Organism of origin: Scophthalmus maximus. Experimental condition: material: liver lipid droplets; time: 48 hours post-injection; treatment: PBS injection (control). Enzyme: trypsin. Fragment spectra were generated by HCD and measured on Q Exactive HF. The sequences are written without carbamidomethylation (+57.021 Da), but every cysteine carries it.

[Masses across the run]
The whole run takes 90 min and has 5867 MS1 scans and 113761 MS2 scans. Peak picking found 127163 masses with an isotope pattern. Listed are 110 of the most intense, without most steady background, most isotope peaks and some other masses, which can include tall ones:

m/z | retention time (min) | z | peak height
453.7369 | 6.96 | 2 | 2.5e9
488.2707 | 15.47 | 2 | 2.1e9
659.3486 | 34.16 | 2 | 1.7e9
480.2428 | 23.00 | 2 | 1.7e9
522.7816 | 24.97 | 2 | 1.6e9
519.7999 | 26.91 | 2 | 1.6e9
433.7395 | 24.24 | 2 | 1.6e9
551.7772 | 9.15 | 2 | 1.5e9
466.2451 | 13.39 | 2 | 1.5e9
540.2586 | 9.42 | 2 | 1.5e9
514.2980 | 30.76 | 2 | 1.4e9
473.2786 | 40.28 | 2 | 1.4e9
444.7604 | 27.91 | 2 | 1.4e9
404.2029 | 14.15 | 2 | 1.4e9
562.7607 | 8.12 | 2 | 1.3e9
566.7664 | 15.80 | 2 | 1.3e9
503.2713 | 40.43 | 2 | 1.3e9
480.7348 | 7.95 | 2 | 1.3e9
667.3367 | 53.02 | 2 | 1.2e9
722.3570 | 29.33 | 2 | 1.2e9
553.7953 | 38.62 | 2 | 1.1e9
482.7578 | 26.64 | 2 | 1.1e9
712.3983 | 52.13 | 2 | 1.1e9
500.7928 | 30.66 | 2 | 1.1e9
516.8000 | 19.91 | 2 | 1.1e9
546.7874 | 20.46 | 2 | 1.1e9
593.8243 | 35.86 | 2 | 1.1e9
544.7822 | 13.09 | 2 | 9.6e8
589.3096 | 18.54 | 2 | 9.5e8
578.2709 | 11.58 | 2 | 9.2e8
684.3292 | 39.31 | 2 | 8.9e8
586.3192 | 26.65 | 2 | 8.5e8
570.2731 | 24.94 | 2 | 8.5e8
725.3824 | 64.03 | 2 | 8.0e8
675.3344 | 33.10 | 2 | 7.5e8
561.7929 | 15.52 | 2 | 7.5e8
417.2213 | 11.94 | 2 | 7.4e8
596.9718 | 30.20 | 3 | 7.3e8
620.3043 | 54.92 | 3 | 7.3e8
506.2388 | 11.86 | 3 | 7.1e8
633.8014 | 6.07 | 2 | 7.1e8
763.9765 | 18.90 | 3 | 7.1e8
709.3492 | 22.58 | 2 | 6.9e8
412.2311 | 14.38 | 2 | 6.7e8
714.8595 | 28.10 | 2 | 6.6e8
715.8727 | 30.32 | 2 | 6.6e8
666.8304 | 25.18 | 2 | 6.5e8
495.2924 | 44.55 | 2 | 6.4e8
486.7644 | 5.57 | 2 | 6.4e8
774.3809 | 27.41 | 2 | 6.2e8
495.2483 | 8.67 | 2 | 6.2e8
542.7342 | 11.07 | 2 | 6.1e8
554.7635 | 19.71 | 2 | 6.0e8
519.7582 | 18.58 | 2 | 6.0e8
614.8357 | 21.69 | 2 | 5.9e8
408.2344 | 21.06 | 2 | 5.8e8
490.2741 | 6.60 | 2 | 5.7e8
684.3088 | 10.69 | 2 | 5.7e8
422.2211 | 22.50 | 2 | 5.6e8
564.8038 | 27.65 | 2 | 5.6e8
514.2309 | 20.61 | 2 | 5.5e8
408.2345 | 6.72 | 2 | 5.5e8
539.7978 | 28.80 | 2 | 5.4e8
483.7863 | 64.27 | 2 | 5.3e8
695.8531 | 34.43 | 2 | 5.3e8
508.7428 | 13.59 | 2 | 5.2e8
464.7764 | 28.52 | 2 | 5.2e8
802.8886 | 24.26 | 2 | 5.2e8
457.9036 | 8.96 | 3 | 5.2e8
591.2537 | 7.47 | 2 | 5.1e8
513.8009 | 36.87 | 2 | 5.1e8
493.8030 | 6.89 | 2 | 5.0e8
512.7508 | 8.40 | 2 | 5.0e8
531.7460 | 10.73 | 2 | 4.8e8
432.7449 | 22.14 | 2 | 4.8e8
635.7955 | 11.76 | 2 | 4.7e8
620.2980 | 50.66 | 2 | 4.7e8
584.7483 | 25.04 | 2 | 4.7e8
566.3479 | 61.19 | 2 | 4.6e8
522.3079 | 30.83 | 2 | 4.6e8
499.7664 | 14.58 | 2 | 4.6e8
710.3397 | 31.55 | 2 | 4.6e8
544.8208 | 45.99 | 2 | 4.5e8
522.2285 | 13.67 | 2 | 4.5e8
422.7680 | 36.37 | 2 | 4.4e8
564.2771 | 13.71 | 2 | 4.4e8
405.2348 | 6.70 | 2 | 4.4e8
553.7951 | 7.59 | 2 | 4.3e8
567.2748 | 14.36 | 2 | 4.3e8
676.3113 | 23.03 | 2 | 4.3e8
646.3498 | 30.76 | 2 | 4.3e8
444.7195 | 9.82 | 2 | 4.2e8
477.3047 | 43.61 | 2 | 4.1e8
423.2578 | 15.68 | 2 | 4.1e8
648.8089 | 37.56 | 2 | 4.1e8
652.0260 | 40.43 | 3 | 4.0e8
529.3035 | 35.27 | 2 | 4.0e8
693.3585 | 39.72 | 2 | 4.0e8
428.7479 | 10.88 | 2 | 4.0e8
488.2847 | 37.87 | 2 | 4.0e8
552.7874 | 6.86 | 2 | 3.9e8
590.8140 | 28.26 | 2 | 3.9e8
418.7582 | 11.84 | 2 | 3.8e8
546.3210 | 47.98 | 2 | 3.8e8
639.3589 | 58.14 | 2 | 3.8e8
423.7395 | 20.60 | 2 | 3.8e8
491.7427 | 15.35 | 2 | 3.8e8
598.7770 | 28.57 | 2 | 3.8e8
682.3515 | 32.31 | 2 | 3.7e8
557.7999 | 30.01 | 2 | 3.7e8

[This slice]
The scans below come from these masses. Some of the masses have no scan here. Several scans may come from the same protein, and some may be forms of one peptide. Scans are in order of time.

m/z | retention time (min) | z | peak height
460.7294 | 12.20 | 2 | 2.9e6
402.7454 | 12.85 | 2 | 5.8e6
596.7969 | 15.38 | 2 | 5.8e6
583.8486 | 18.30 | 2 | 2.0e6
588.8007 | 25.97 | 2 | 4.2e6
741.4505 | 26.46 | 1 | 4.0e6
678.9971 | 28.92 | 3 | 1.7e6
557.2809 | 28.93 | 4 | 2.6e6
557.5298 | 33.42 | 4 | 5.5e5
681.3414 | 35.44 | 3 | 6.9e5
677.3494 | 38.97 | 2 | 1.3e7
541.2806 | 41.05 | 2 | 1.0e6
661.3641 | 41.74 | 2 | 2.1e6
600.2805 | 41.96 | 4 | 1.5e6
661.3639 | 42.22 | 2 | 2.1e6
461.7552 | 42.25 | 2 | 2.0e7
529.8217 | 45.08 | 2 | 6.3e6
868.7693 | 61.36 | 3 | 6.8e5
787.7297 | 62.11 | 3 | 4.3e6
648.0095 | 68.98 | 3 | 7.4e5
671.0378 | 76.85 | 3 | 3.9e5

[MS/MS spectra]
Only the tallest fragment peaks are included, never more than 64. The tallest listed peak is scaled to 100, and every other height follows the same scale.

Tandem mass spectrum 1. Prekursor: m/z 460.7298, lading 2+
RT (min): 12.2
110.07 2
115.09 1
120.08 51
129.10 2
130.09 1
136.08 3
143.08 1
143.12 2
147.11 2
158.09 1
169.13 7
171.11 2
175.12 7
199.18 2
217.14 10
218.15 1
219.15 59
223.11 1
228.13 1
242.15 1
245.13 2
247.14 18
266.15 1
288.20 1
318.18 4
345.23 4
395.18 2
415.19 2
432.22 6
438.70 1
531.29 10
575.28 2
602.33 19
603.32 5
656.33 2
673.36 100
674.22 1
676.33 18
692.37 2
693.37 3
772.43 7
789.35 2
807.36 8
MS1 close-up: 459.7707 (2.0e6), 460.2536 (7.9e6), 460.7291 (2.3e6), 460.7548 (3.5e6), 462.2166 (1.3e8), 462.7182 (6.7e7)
Putative peptide: IMTDDGIR
Reliability: 99%
From: Putative abhydrolase domain-containing protein 16A-like (SMAX5B_012120, A0A2U9AXN1)
What each peak is: {"158.09": "y1-NH3", "175.12": "y1", "217.14": "a2", "245.13": "b2", "288.20": "y2", "318.18": "a3", "345.23": "y3", "395.18": "y7-H2O^2+", "575.28": "y5", "676.33": "y6", "807.36": "y7"}
Likely also present: FVAAVQER, charge 2, m/z 460.25; its peaks: b2 247.14, y3 432.22, y4 531.29, y5 602.33, y6 673.36, y7 772.43

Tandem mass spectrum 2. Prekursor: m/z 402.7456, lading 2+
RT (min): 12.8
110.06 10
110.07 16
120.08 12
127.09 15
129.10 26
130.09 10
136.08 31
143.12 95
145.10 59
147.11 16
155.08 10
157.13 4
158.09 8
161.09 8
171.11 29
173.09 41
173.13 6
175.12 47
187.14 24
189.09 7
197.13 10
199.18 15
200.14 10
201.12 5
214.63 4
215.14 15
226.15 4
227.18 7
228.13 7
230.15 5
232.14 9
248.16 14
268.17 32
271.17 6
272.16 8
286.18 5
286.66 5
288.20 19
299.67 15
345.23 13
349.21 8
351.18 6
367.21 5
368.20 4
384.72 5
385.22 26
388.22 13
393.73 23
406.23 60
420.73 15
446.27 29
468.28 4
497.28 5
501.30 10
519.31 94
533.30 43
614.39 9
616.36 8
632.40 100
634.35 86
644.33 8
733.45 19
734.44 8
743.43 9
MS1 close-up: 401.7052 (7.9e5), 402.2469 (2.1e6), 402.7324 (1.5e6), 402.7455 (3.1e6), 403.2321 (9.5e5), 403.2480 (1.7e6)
Putative peptide: ATLLGTTK
Reliability: 99%
From: dipeptidase E (si:dkey-69o16.5, A0A8D3AVJ4)
What each peak is: {"129.10": "y1-H2O", "130.09": "y1-NH3", "145.10": "a2", "147.11": "y1", "155.08": "b2-H2O", "173.09": "b2", "230.15": "y2-H2O", "248.16": "y2", "268.17": "b3-H2O", "286.18": "b3", "349.21": "y3", "388.22": "y4-H2O", "406.23": "y4", "501.30": "y5-H2O", "519.31": "y5", "614.39": "y6-H2O", "632.40": "y6", "733.45": "y7"}

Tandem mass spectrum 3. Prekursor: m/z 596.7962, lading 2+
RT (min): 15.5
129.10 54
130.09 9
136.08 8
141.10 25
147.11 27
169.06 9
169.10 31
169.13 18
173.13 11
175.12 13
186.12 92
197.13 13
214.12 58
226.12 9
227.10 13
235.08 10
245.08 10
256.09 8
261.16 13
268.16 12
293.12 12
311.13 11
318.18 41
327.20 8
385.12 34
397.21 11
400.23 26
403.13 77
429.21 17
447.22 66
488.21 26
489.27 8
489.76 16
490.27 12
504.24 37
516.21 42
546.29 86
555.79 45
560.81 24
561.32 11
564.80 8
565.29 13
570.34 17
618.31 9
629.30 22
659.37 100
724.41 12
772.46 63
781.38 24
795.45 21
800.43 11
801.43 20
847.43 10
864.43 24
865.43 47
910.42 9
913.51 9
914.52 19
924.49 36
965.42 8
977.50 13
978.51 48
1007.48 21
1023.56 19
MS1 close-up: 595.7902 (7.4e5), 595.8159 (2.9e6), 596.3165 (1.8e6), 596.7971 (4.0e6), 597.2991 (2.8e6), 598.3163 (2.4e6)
Putative peptide: EGSM[+15.9949]LLVEGNK
Reliability: 99%
From: dipeptidase E (si:dkey-69o16.5, A0A8D3AVJ4)
What each peak is: {"129.10": "y1-H2O", "130.09": "y1-NH3", "147.11": "y1", "169.06": "b2-H2O", "256.09": "b3-H2O", "261.16": "y2", "318.18": "y3", "403.13": "b4-H2O", "429.21": "y4-H2O", "447.22": "y4", "516.21": "b5-H2O", "546.29": "y5", "564.80": "precursor-CH4SO^2+", "629.30": "b6-H2O", "659.37": "y6", "772.46": "y7"}
Likely also present: APVEAEVAIHR, charge 2, m/z 596.33; its peaks: b2 169.10, y1 175.12, b3 268.16, b4 397.21, y6 724.41, y7 795.45, y8 924.49, y9 1023.56

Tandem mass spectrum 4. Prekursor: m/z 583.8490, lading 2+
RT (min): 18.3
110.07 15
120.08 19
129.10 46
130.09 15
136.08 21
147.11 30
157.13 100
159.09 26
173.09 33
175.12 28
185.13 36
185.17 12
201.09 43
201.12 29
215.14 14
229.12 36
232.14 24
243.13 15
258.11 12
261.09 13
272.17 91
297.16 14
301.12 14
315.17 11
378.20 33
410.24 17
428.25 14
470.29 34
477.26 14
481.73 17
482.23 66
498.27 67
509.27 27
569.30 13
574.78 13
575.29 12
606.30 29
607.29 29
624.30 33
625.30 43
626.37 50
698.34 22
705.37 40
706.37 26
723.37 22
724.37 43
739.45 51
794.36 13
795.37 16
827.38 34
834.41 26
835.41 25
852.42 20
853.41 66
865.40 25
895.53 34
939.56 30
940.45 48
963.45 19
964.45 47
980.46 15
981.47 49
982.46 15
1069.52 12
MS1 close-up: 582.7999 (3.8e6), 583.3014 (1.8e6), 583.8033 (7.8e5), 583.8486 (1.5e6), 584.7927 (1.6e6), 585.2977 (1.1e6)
Putative peptide: AGVSLLKPEPR
Reliability: 99%
From: Putative abhydrolase domain-containing protein 16A-like (SMAX5B_012120, A0A2U9AXN1)
What each peak is: {"175.12": "y1", "272.17": "y2", "297.16": "b4-H2O", "315.17": "b4", "410.24": "b5-H2O", "428.25": "b5", "470.29": "y8^2+", "498.27": "y4", "626.37": "y5", "739.45": "y6", "895.53": "b9", "939.56": "y8"}

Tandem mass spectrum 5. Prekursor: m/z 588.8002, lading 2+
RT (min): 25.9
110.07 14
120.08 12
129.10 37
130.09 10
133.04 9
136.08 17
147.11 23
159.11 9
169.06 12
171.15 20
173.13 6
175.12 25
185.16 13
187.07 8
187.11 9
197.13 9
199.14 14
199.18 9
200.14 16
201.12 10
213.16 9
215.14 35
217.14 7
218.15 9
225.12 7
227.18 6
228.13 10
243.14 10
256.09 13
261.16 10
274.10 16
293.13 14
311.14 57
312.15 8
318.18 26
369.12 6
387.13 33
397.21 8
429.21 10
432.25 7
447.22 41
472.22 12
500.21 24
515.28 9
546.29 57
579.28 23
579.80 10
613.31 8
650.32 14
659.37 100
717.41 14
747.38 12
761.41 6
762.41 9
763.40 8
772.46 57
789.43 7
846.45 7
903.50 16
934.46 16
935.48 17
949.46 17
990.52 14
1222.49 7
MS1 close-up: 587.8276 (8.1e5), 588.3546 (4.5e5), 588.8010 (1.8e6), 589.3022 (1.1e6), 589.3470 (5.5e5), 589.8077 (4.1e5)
Compared with scan 3, this peptide measures about 15.99 Da lighter. The peaks in common include scan 3's y1, y2, y3, y4, y5, y6 and y7.
Putative peptide: EGSMLLVEGNK
Reliability: 99%
From: dipeptidase E (si:dkey-69o16.5, A0A8D3AVJ4)
What each peak is: {"129.10": "y1-H2O", "130.09": "y1-NH3", "147.11": "y1", "169.06": "b2-H2O", "185.16": "internal LV-CO", "187.07": "b2", "199.18": "internal LL-CO", "213.16": "internal LV", "227.18": "internal LL", "256.09": "b3-H2O", "261.16": "y2", "274.10": "b3", "318.18": "y3", "387.13": "b4-H2O", "429.21": "y4-H2O", "447.22": "y4", "500.21": "b5-H2O", "546.29": "y5", "579.80": "precursor-H2O^2+", "613.31": "b6-H2O", "659.37": "y6", "772.46": "y7", "903.50": "y8", "990.52": "y9"}

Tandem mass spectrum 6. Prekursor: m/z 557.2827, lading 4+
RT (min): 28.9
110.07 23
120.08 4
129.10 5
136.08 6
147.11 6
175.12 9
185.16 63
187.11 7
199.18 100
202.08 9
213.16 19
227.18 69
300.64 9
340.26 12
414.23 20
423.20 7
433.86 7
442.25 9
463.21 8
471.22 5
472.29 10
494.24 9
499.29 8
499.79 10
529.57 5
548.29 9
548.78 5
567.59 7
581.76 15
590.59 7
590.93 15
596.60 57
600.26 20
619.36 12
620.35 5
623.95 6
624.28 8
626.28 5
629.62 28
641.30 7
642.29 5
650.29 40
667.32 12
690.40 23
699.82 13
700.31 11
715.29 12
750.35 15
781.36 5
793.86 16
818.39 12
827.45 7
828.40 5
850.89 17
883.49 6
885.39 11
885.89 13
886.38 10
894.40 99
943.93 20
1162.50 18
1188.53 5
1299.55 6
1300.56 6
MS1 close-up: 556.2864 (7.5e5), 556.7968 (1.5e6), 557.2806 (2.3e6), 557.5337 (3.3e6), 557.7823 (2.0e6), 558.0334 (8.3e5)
Putative peptide: LLLVSNSTVHGGGYLDHCQR
Reliability: 99%
From: dipeptidase E (si:dkey-69o16.5, A0A8D3AVJ4)
What each peak is: {"110.07": "Imm-H", "136.08": "Imm-Y", "175.12": "y1", "185.16": "internal LV-CO", "187.11": "internal VS", "199.18": "a2", "202.08": "internal SN", "213.16": "internal LV", "227.18": "b2", "300.64": "y4^2+", "340.26": "b3", "433.86": "y11^3+", "463.21": "y3", "529.57": "y14^3+", "567.59": "y15^3+", "581.76": "y10^2+", "596.60": "y16^3+", "600.26": "y4", "629.62": "y17^3+", "650.29": "y11^2+", "667.32": "y18^3+", "699.82": "y12^2+", "715.29": "y5", "750.35": "y13^2+", "793.86": "y14^2+", "850.89": "y15^2+", "885.39": "y16-H2O^2+", "885.89": "y16-NH3^2+", "894.40": "y16^2+", "943.93": "y17^2+", "1162.50": "y10", "1299.55": "y11", "1300.56": "y11 M+1"}
Likely also present: DGLHAFPISR, charge 2, m/z 556.80; its peaks: b4 423.20, y4 472.29, b5 494.24, y5 619.36, b6 641.30, y6 690.40, y7 827.45

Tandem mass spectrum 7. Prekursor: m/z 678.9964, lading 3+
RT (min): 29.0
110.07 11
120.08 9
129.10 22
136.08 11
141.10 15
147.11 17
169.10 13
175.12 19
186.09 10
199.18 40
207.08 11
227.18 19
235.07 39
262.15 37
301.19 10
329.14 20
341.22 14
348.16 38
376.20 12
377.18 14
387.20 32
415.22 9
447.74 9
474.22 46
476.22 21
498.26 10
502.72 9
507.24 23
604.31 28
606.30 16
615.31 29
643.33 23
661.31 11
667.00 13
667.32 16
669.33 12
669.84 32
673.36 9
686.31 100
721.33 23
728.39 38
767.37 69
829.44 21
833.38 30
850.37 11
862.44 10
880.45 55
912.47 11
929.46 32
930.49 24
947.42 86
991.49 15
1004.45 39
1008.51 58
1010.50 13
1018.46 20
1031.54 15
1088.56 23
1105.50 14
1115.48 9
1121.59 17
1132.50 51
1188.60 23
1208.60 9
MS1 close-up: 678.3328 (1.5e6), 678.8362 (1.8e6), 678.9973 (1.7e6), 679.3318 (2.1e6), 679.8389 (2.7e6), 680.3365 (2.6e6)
Putative peptide: TRDEIITTTGPEDVMSNR
Reliability: 99%
From: Putative abhydrolase domain-containing protein 16A-like (SMAX5B_012120, A0A2U9AXN1)
What each peak is: {"175.12": "y1", "376.20": "y3", "415.22": "b7^2+", "474.22": "y8^2+", "502.72": "y9^2+", "507.24": "y4", "606.30": "y5", "615.31": "b5", "721.33": "y6", "728.39": "b6", "829.44": "b7", "850.37": "y7", "912.47": "b8-H2O", "930.49": "b8", "947.42": "y8", "1004.45": "y9", "1031.54": "b9", "1088.56": "b10", "1105.50": "y10"}
Likely also present: M[+15.9949]SLQLYQVDSR, charge 2, m/z 678.34; its peaks: b2 235.07, y2 262.15, b3 348.16, y3 377.18, y5 604.31, y6 767.37, y7 880.45, y8 1008.51, y9 1121.59

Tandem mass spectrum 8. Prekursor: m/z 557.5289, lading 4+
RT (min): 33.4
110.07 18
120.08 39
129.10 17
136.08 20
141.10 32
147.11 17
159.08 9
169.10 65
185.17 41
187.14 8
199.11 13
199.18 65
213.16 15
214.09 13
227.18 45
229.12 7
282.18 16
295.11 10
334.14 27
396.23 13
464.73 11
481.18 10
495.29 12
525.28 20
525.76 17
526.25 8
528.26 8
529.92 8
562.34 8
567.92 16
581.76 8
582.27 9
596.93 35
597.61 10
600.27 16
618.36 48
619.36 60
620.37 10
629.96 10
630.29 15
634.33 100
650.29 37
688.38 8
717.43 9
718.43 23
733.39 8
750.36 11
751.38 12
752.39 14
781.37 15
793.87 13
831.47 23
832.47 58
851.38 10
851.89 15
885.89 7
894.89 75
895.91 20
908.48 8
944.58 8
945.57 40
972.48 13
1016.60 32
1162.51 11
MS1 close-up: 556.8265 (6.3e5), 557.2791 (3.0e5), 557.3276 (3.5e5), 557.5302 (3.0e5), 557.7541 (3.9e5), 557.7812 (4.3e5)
Compared with scan 6, this peptide measures about 0.98 Da heavier. Recurring here: scan 6's b2, y4, y10, y10^2+, y11^2+, y13^2+ and y14^2+. Shifted by that mass, divided by the ion's charge: scan 6's y15^2+ to 851.38, y15^3+ to 567.92, y16^2+ to 894.89, y16^3+ to 596.93, y17^3+ to 629.96.
Putative peptide: LLLVSN[+0.9840]STVHGGGYLDHCQR
Reliability: 90%
From: dipeptidase E (si:dkey-69o16.5, A0A8D3AVJ4)
What each peak is: {"110.07": "Imm-H", "136.08": "Imm-Y", "199.18": "a2", "227.18": "b2", "567.92": "y15^3+", "581.76": "y10^2+", "596.93": "y16^3+", "600.27": "y4", "629.96": "y17^3+", "630.29": "y17^3+ M+1", "650.29": "y11^2+", "750.36": "y13^2+", "793.87": "y14^2+", "851.38": "y15^2+", "885.89": "y16-H2O^2+", "894.89": "y16^2+", "1162.51": "y10"}

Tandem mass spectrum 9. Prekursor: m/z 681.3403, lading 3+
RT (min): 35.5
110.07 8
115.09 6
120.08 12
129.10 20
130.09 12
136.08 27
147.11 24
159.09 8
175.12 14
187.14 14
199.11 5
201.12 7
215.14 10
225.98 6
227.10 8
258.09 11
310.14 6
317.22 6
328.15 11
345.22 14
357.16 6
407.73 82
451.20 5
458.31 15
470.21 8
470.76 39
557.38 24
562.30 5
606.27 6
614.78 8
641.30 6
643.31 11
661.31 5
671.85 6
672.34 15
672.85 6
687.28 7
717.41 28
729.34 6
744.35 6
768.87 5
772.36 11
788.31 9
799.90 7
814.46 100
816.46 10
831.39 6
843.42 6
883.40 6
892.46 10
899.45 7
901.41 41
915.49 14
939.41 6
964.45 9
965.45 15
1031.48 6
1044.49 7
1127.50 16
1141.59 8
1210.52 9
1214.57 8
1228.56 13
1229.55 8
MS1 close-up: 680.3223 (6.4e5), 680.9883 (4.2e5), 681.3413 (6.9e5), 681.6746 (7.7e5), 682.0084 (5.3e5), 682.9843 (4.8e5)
Putative peptide: ITQYHEEPETPCVLGLR
Reliability: 99%
From: dipeptidase E (si:dkey-69o16.5, A0A8D3AVJ4)
What each peak is: {"110.07": "Imm-H", "136.08": "Imm-Y", "175.12": "y1", "187.14": "a2", "199.11": "internal TP", "215.14": "b2", "227.10": "internal EP", "258.09": "internal PC", "310.14": "internal PET-H2O", "328.15": "internal PET", "345.22": "y3", "357.16": "internal PCV", "407.73": "y7^2+", "451.20": "b7^2+", "458.31": "y4", "557.38": "y5", "562.30": "y10-H2O^2+", "606.27": "b10-NH3^2+", "614.78": "b10^2+", "643.31": "b5", "717.41": "y6", "768.87": "y13^2+", "772.36": "b6", "814.46": "y7", "883.40": "b7-H2O", "901.41": "b7", "915.49": "y8", "1127.50": "b9", "1141.59": "y10", "1210.52": "b10-H2O", "1228.56": "b10"}

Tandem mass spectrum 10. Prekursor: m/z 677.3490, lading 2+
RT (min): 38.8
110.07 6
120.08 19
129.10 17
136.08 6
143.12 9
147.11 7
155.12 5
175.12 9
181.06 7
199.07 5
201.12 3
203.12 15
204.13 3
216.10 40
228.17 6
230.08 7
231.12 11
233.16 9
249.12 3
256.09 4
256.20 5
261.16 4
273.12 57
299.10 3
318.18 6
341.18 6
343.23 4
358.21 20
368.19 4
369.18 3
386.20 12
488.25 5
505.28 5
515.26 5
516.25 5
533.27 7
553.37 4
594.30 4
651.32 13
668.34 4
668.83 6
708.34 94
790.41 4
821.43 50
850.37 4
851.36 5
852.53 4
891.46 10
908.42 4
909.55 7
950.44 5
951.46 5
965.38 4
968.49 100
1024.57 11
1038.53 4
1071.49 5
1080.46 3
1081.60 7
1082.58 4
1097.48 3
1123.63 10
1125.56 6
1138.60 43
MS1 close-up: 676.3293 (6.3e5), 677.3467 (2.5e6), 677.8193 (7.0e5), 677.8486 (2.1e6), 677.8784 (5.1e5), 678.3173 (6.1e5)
Putative peptide: SQGIFIGGGNTFR
Reliability: 99%
From: dipeptidase E (si:dkey-69o16.5, A0A8D3AVJ4)
What each peak is: {"120.08": "Imm-F", "175.12": "y1", "199.07": "b2-NH3", "216.10": "b2", "233.16": "internal IF-CO", "249.12": "internal TF", "256.09": "b3-NH3", "261.16": "internal IF", "273.12": "b3", "318.18": "internal GIF", "358.21": "a4", "368.19": "b4-H2O", "369.18": "b4-NH3", "386.20": "b4", "505.28": "a5", "515.26": "b5-H2O", "533.27": "b5", "594.30": "y5", "651.32": "y6", "668.34": "precursor-H2O^2+", "708.34": "y7", "821.43": "y8", "951.46": "y9-NH3", "968.49": "y9", "1138.60": "y11"}

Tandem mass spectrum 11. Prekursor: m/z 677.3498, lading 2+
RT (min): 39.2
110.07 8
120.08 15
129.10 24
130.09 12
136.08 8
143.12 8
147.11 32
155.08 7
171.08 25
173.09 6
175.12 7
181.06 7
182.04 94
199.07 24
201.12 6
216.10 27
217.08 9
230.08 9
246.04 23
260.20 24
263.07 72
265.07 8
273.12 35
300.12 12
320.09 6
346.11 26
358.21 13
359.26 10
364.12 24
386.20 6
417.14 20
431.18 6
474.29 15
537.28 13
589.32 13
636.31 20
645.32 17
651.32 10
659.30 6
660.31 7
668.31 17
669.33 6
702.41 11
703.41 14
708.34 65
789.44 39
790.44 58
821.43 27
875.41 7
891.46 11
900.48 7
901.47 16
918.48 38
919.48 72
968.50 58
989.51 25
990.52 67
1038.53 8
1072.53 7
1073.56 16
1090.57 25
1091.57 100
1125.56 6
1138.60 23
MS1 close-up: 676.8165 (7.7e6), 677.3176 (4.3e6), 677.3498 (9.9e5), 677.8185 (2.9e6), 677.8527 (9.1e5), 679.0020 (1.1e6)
Same precursor as scan 10 and at about the same time. Recurring here: that scan's b3, b4, y1, y6, y7, y8, y9 and y11.
Putative peptide: SQGIFIGGGNTFR
Reliability: 99%
From: dipeptidase E (si:dkey-69o16.5, A0A8D3AVJ4)
What each peak is: {"120.08": "Imm-F", "175.12": "y1", "199.07": "b2-NH3", "216.10": "b2", "273.12": "b3", "358.21": "a4", "386.20": "b4", "537.28": "y4", "651.32": "y6", "708.34": "y7", "821.43": "y8", "968.50": "y9", "1138.60": "y11"}
Likely also present: DM[+15.9949]TAESLDDVLK, charge 2, m/z 676.81; its peaks: y1 147.11, y2 260.20, b2 263.07, y3 359.26, b3 364.12, y4 474.29, y5 589.32, y7 789.44, y8 918.48, y9 989.51, y10 1090.57

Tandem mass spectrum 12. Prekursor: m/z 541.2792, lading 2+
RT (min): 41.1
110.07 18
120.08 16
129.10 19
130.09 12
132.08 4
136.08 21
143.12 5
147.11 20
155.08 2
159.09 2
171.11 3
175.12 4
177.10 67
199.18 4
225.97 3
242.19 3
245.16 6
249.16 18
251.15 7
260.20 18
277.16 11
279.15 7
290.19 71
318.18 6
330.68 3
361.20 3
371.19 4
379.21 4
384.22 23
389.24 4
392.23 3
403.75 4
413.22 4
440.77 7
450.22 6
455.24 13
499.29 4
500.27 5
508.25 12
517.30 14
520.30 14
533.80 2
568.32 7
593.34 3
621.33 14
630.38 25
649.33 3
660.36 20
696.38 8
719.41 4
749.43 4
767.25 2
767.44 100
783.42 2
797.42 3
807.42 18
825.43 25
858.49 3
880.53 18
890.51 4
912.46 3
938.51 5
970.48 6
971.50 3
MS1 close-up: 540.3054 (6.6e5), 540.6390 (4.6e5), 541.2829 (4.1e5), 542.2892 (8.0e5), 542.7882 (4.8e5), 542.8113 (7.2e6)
Putative peptide: not identified

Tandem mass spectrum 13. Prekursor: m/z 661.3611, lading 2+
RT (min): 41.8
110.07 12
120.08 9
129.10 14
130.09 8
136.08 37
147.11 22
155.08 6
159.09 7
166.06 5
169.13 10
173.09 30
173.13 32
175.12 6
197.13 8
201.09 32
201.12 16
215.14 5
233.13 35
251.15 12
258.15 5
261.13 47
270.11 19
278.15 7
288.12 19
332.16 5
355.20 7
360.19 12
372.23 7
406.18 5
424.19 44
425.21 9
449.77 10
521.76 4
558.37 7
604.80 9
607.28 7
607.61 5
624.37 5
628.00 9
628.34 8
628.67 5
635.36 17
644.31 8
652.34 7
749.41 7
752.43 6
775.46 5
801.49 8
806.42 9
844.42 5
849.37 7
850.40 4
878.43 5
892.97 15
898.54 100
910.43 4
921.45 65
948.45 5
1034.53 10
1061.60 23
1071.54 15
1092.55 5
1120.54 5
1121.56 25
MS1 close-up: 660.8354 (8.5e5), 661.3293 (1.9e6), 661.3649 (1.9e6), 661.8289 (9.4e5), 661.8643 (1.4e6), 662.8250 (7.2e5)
Putative peptide: M[+15.9949]LYPGSVGLLQK
Reliability: 90%
From: Putative abhydrolase domain-containing protein 16A-like (SMAX5B_012120, A0A2U9AXN1)
What each peak is: {"129.10": "y1-H2O", "130.09": "y1-NH3", "136.08": "Imm-Y", "147.11": "y1", "197.13": "b2-CH4SO", "233.13": "a2", "258.15": "y2-NH3", "261.13": "b2", "360.19": "b3-CH4SO", "406.18": "b3-H2O", "424.19": "b3", "449.77": "y9^2+", "801.49": "y8", "898.54": "y9", "1061.60": "y10"}

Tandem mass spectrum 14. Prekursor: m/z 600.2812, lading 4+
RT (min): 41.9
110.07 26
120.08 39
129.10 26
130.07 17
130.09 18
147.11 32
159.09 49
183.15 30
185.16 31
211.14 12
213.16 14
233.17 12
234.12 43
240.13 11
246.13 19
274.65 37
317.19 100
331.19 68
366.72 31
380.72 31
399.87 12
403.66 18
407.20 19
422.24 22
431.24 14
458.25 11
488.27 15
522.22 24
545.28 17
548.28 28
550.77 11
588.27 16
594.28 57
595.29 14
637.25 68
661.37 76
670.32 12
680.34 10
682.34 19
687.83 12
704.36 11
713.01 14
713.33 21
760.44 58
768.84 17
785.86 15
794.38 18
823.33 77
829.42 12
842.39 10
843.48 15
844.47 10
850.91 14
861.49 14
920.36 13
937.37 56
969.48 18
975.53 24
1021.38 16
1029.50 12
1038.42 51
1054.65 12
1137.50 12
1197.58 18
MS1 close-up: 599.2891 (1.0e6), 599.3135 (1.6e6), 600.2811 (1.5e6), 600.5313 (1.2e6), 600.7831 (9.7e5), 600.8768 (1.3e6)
Putative peptide: NFETTHCTPLPAAEFHSPWR
Reliability: 90%
From: Putative abhydrolase domain-containing protein 16A-like (SMAX5B_012120, A0A2U9AXN1)
What each peak is: {"110.07": "Imm-H", "120.08": "Imm-F", "159.09": "Imm-W", "234.12": "a2", "399.87": "y10^3+", "458.25": "y3", "545.28": "y4", "550.77": "y9^2+", "682.34": "y5", "704.36": "y12^2+", "713.01": "y18^3+", "713.33": "y18^3+ M+1", "829.42": "y6", "1029.50": "y8", "1197.58": "y10"}

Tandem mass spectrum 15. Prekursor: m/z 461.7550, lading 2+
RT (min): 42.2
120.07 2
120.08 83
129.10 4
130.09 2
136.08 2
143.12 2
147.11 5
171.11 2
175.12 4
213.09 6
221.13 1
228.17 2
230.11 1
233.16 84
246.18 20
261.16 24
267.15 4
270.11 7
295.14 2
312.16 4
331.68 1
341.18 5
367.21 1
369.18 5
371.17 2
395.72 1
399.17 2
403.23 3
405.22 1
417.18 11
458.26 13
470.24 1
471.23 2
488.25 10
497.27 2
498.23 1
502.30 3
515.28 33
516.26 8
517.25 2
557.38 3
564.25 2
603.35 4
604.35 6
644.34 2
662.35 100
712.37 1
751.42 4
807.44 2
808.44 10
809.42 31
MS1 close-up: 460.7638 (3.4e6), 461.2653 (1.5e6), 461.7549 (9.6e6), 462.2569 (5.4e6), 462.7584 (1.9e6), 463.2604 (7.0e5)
Putative peptide: LFFGPDVK
Reliability: 99%
From: dipeptidase E (si:dkey-69o16.5, A0A8D3AVJ4)
What each peak is: {"120.08": "Imm-F", "129.10": "y1-H2O", "130.09": "y1-NH3", "147.11": "y1", "213.09": "internal PD", "228.17": "y2-H2O", "233.16": "a2", "246.18": "y2", "261.16": "b2", "267.15": "internal FF-CO", "270.11": "internal GPD", "295.14": "internal FF", "312.16": "internal PDV", "331.68": "y6^2+", "369.18": "internal GPDV", "405.22": "y7^2+", "417.18": "internal FGPD", "458.26": "y4", "497.27": "y5-H2O", "515.28": "y5", "644.34": "y6-H2O", "662.35": "y6", "809.42": "y7"}
Likely also present: LGFTVLDR, charge 2, m/z 460.76; its peaks: b2 171.11, y1 175.12, y3 403.23, y4 502.30, y5 603.35, y7 807.44

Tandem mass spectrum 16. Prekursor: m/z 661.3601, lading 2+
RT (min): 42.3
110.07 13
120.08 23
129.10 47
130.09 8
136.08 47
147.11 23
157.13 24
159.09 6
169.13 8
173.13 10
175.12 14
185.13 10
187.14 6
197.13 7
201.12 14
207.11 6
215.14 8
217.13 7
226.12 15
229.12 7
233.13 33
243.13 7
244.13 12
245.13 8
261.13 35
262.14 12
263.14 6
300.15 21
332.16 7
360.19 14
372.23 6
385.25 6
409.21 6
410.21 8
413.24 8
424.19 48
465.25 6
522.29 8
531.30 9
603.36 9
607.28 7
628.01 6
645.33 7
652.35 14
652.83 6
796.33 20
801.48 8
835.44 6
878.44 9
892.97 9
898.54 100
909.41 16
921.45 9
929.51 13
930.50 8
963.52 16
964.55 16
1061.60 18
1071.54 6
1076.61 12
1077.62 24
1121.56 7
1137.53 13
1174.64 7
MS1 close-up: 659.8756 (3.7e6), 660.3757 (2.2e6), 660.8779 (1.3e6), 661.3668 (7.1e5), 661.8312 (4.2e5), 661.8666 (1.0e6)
Same precursor as scan 13. The peaks in common include scan 13's b2, b3, y1, y8, y9 and y10.
Putative peptide: M[+15.9949]LYPGSVGLLQK
Reliability: 90%
From: Putative abhydrolase domain-containing protein 16A-like (SMAX5B_012120, A0A2U9AXN1)
What each peak is: {"129.10": "y1-H2O", "130.09": "y1-NH3", "136.08": "Imm-Y", "147.11": "y1", "197.13": "b2-CH4SO", "226.12": "internal GSV-H2O", "233.13": "a2", "244.13": "internal GSV", "261.13": "b2", "424.19": "b3", "531.30": "y10^2+", "652.35": "precursor-H2O^2+", "801.48": "y8", "898.54": "y9", "1061.60": "y10"}

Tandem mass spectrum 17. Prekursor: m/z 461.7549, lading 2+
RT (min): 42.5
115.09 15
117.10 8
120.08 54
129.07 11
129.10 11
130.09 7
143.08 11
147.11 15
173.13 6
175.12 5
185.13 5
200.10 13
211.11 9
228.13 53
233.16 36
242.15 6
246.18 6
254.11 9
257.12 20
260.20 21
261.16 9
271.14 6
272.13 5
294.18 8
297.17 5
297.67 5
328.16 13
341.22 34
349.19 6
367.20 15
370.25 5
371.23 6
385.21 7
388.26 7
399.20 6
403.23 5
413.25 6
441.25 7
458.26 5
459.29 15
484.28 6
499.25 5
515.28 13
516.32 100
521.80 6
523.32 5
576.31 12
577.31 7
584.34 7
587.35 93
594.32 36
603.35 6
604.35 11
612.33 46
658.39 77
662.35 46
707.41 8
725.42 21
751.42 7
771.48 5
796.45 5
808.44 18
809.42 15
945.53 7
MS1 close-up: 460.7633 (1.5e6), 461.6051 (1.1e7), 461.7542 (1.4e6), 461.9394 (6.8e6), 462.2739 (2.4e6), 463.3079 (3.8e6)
Same precursor as scan 15 and at about the same time. Shared peaks include that scan's b2, y1, y2, y4, y5, y6 and y7.
Putative peptide: LFFGPDVK
Reliability: 99%
From: dipeptidase E (si:dkey-69o16.5, A0A8D3AVJ4)
What each peak is: {"120.08": "Imm-F", "129.10": "y1-H2O", "130.09": "y1-NH3", "147.11": "y1", "233.16": "a2", "246.18": "y2", "261.16": "b2", "458.26": "y4", "515.28": "y5", "662.35": "y6", "809.42": "y7"}
Likely also present: VQLPSSLAAGAQLK, charge 3, m/z 461.61; its peaks: b2 228.13, y2 260.20, b3 341.22, y3 388.26, y4 459.29, y5 516.32, y6 587.35, b6 612.33, y7 658.39, b7 725.42, y8 771.48, y10 945.53

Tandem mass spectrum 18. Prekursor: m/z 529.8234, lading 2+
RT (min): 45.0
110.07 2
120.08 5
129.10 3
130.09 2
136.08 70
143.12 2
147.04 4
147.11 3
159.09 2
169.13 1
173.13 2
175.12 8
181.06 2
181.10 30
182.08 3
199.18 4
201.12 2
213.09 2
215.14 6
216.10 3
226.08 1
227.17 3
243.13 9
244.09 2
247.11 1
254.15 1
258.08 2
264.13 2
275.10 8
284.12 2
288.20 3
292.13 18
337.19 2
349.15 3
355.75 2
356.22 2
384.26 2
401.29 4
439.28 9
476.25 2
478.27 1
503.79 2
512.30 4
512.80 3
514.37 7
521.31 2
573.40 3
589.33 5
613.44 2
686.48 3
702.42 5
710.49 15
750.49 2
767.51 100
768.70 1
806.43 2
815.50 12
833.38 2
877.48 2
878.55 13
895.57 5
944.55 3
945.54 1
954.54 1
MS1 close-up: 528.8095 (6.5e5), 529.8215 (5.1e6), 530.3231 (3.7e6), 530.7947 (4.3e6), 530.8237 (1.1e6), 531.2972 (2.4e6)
Putative peptide: YQGPVLLIR
Reliability: 99%
From: Putative abhydrolase domain-containing protein 16A-like (SMAX5B_012120, A0A2U9AXN1)
What each peak is: {"136.08": "Imm-Y", "175.12": "y1", "199.18": "internal LL-CO", "227.17": "internal LL", "254.15": "internal GPV", "264.13": "a2", "275.10": "b2-NH3", "288.20": "y2", "292.13": "b2", "349.15": "b3", "355.75": "y6^2+", "384.26": "y7^2+", "401.29": "y3", "514.37": "y4", "521.31": "precursor-NH3^2+", "613.44": "y5", "710.49": "y6", "750.49": "y7-NH3", "767.51": "y7", "878.55": "y8-NH3", "895.57": "y8"}

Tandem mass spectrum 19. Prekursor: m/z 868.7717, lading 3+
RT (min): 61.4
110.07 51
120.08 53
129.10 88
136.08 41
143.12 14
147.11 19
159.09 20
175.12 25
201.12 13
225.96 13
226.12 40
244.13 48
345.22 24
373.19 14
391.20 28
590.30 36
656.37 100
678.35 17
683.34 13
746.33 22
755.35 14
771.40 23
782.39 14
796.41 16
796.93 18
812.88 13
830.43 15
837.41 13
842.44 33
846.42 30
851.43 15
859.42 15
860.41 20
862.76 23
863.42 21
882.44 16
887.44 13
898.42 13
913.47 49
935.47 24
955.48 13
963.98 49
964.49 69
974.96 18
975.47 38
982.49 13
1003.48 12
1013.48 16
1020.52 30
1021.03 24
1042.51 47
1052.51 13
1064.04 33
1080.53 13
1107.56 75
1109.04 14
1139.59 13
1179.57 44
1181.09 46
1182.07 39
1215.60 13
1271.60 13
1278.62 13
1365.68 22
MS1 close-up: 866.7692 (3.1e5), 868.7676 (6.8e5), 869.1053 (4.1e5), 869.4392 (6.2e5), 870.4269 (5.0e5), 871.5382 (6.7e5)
Putative peptide: DKFSSLGYDLLSVHEAADPVDAVR
Reliability: 99%
From: dipeptidase E (si:dkey-69o16.5, A0A8D3AVJ4)
What each peak is: {"110.07": "Imm-H", "120.08": "Imm-F", "136.08": "Imm-Y", "175.12": "y1", "201.12": "internal SL", "226.12": "b2-H2O", "244.13": "b2", "345.22": "y3", "373.19": "b3-H2O", "391.20": "b3", "590.30": "y11^2+", "656.37": "y6", "678.35": "b6", "683.34": "y13^2+", "771.40": "y7", "796.41": "y15^2+", "830.43": "y23^3+", "837.41": "b15-H2O^2+", "842.44": "y8", "846.42": "b15^2+", "862.76": "precursor-H2O^3+", "898.42": "b8", "913.47": "y9", "935.47": "y17^2+", "955.48": "y18-NH3^2+", "963.98": "y18^2+", "964.49": "y18^2+ M+1", "974.96": "b18^2+", "975.47": "b18^2+ M+1", "1020.52": "y19^2+", "1042.51": "y10", "1064.04": "y20^2+", "1107.56": "y21^2+", "1179.57": "y11", "1181.09": "y22^2+", "1215.60": "b23^2+", "1365.68": "y13"}

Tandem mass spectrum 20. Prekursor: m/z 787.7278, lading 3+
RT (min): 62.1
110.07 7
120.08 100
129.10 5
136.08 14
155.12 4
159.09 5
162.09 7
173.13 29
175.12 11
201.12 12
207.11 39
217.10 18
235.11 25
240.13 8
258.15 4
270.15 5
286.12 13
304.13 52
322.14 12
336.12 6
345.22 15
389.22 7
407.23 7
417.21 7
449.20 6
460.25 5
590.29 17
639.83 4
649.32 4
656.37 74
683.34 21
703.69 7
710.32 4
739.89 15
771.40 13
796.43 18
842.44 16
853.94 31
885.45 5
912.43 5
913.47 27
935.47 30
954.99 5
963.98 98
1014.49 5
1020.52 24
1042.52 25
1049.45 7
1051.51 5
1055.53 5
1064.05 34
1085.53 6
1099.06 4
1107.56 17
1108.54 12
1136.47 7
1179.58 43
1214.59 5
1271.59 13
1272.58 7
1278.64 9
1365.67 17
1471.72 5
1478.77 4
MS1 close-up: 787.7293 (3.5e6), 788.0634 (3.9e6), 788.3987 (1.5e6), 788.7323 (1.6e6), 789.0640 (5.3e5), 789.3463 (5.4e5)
Against scan 19, the neutral mass is about 243.13 Da lighter. The peaks in common include that scan's y13, y13^2+, y15^2+, y17^2+, y18^2+, y19^2+, y20^2+ and y21^2+.
Putative peptide: FSSLGYDLLSVHEAADPVDAVR
Reliability: 99%
From: dipeptidase E (si:dkey-69o16.5, A0A8D3AVJ4)
What each peak is: {"110.07": "Imm-H", "120.08": "Imm-F", "136.08": "Imm-Y", "173.13": "internal SL-CO", "175.12": "y1", "201.12": "internal SL", "207.11": "a2", "217.10": "b2-H2O", "235.11": "b2", "240.13": "internal SLG-H2O", "258.15": "internal SLG", "304.13": "b3-H2O", "322.14": "b3", "336.12": "internal GYD", "345.22": "y3", "417.21": "b4-H2O", "449.20": "internal LGYD", "460.25": "y4", "590.29": "y11^2+", "639.83": "y12^2+", "656.37": "y6", "683.34": "y13^2+", "739.89": "y14^2+", "771.40": "y7", "796.43": "y15^2+", "842.44": "y8", "853.94": "y16^2+", "913.47": "y9", "935.47": "y17^2+", "963.98": "y18^2+", "1020.52": "y19^2+", "1042.52": "y10", "1055.53": "y20-NH3^2+", "1064.05": "y20^2+", "1107.56": "y21^2+", "1179.58": "y11", "1278.64": "y12", "1365.67": "y13", "1478.77": "y14"}

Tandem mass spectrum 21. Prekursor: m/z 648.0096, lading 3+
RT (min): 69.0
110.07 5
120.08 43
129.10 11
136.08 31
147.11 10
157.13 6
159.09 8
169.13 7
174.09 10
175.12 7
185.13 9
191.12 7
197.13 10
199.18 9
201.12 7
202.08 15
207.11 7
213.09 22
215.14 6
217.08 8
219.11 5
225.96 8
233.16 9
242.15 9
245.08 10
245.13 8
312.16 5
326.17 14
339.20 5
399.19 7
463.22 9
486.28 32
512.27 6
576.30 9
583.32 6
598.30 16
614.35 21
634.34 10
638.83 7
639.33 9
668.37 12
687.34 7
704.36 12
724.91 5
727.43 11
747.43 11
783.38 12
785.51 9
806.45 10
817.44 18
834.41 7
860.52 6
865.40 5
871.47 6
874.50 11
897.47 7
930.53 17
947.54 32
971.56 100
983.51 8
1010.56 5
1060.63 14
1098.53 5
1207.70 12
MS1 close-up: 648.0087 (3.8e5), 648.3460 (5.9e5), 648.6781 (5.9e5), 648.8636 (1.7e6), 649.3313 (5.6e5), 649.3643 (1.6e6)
Putative peptide: NSEYLQFISILEETKK
Reliability: 99%
From: Putative abhydrolase domain-containing protein 16A-like (SMAX5B_012120, A0A2U9AXN1)
What each peak is: {"120.08": "Imm-F", "129.10": "y1-H2O", "136.08": "Imm-Y", "147.11": "y1", "174.09": "a2", "202.08": "b2", "634.34": "y5", "668.37": "y11^2+", "724.91": "y12^2+", "747.43": "y6", "806.45": "y13^2+", "860.52": "y7", "930.53": "y8-NH3", "947.54": "y8", "1060.63": "y9", "1207.70": "y10"}
Likely also present: IAAATIGNANILLQIDNSK, charge 3, m/z 647.37; its peaks: b2 185.13, y4 463.22, y5 576.30, y6 704.36, y7 817.44, b11 1010.56

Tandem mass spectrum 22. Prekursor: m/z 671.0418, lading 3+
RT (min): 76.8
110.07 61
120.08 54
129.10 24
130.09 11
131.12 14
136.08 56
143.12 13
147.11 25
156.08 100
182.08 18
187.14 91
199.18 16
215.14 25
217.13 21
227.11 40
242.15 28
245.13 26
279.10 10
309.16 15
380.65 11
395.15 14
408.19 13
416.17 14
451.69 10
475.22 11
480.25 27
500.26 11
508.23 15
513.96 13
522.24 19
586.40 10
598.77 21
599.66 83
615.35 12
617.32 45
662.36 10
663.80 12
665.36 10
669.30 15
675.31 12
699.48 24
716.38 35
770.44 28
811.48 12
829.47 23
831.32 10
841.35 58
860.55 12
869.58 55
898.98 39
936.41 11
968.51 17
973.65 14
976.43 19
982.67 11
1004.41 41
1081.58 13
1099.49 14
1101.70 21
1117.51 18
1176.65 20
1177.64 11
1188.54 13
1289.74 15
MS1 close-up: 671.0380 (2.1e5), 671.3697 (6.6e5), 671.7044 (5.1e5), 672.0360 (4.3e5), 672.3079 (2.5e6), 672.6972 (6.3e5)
Putative peptide: TLPCHIISFLIVHTFGR
Reliability: 90%
From: Putative abhydrolase domain-containing protein 16A-like (SMAX5B_012120, A0A2U9AXN1)
What each peak is: {"110.07": "Imm-H", "120.08": "Imm-F", "187.14": "a2", "215.14": "b2", "309.16": "y5^2+", "395.15": "internal PCH", "480.25": "y4", "508.23": "internal LPCH", "599.66": "y15^3+", "617.32": "y5", "665.36": "precursor-NH3^3+", "716.38": "y6", "770.44": "y13^2+", "829.47": "y7", "898.98": "y15^2+", "1176.65": "y10", "1289.74": "y11"}
Likely also present: LQDDCQAAQLGILQLVVK, charge 3, m/z 671.37; its peaks: y1 147.11, b2 242.15, y5 586.40, y6 699.48, y8 869.58, y9 982.67

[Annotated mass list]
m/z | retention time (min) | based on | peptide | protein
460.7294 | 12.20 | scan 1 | IMTDDGIR | Putative abhydrolase domain-containing protein 16A-like (A0A2U9AXN1)
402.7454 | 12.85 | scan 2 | ATLLGTTK | si:dkey-69o16.5
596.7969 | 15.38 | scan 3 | EGSM[+15.9949]LLVEGNK | si:dkey-69o16.5
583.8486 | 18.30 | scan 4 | AGVSLLKPEPR | Putative abhydrolase domain-containing protein 16A-like (A0A2U9AXN1)
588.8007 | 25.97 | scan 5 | EGSMLLVEGNK | si:dkey-69o16.5
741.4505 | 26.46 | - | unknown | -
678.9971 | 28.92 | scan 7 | TRDEIITTTGPEDVMSNR | Putative abhydrolase domain-containing protein 16A-like (A0A2U9AXN1)
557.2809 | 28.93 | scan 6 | LLLVSNSTVHGGGYLDHCQR | si:dkey-69o16.5
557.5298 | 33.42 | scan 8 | LLLVSN[+0.9840]STVHGGGYLDHCQR | si:dkey-69o16.5
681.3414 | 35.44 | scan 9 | ITQYHEEPETPCVLGLR | si:dkey-69o16.5
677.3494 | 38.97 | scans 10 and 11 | SQGIFIGGGNTFR | si:dkey-69o16.5
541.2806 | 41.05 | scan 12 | unknown | -
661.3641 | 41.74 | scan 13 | M[+15.9949]LYPGSVGLLQK | Putative abhydrolase domain-containing protein 16A-like (A0A2U9AXN1)
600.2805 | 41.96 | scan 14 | NFETTHCTPLPAAEFHSPWR | Putative abhydrolase domain-containing protein 16A-like (A0A2U9AXN1)
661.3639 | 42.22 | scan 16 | M[+15.9949]LYPGSVGLLQK | Putative abhydrolase domain-containing protein 16A-like (A0A2U9AXN1)
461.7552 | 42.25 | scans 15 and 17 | LFFGPDVK | si:dkey-69o16.5
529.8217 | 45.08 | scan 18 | YQGPVLLIR | Putative abhydrolase domain-containing protein 16A-like (A0A2U9AXN1)
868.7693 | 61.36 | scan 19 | DKFSSLGYDLLSVHEAADPVDAVR | si:dkey-69o16.5
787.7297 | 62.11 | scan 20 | FSSLGYDLLSVHEAADPVDAVR | si:dkey-69o16.5
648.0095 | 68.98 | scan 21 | NSEYLQFISILEETKK | Putative abhydrolase domain-containing protein 16A-like (A0A2U9AXN1)
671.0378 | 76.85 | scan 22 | TLPCHIISFLIVHTFGR | Putative abhydrolase domain-containing protein 16A-like (A0A2U9AXN1)

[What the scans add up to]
- Scans 1, 4, 7, 13, 14, 16, 18, 21 and 22: 8 peptides of Putative abhydrolase domain-containing protein 16A-like (SMAX5B_012120, A0A2U9AXN1). These scans cover residues 635-650, 687-697, 711-727, 729-740, 927-935, 937-954, 970-977 and 1047-1066 of its 1067 residues.
- Scans 2, 3, 5, 6, 8, 9, 10, 11, 15, 17, 19 and 20: 8 peptides of dipeptidase E (si:dkey-69o16.5, A0A8D3AVJ4). These scans cover residues 6-25, 29-36, 57-80, 82-94 and 179-214 of its 241 residues.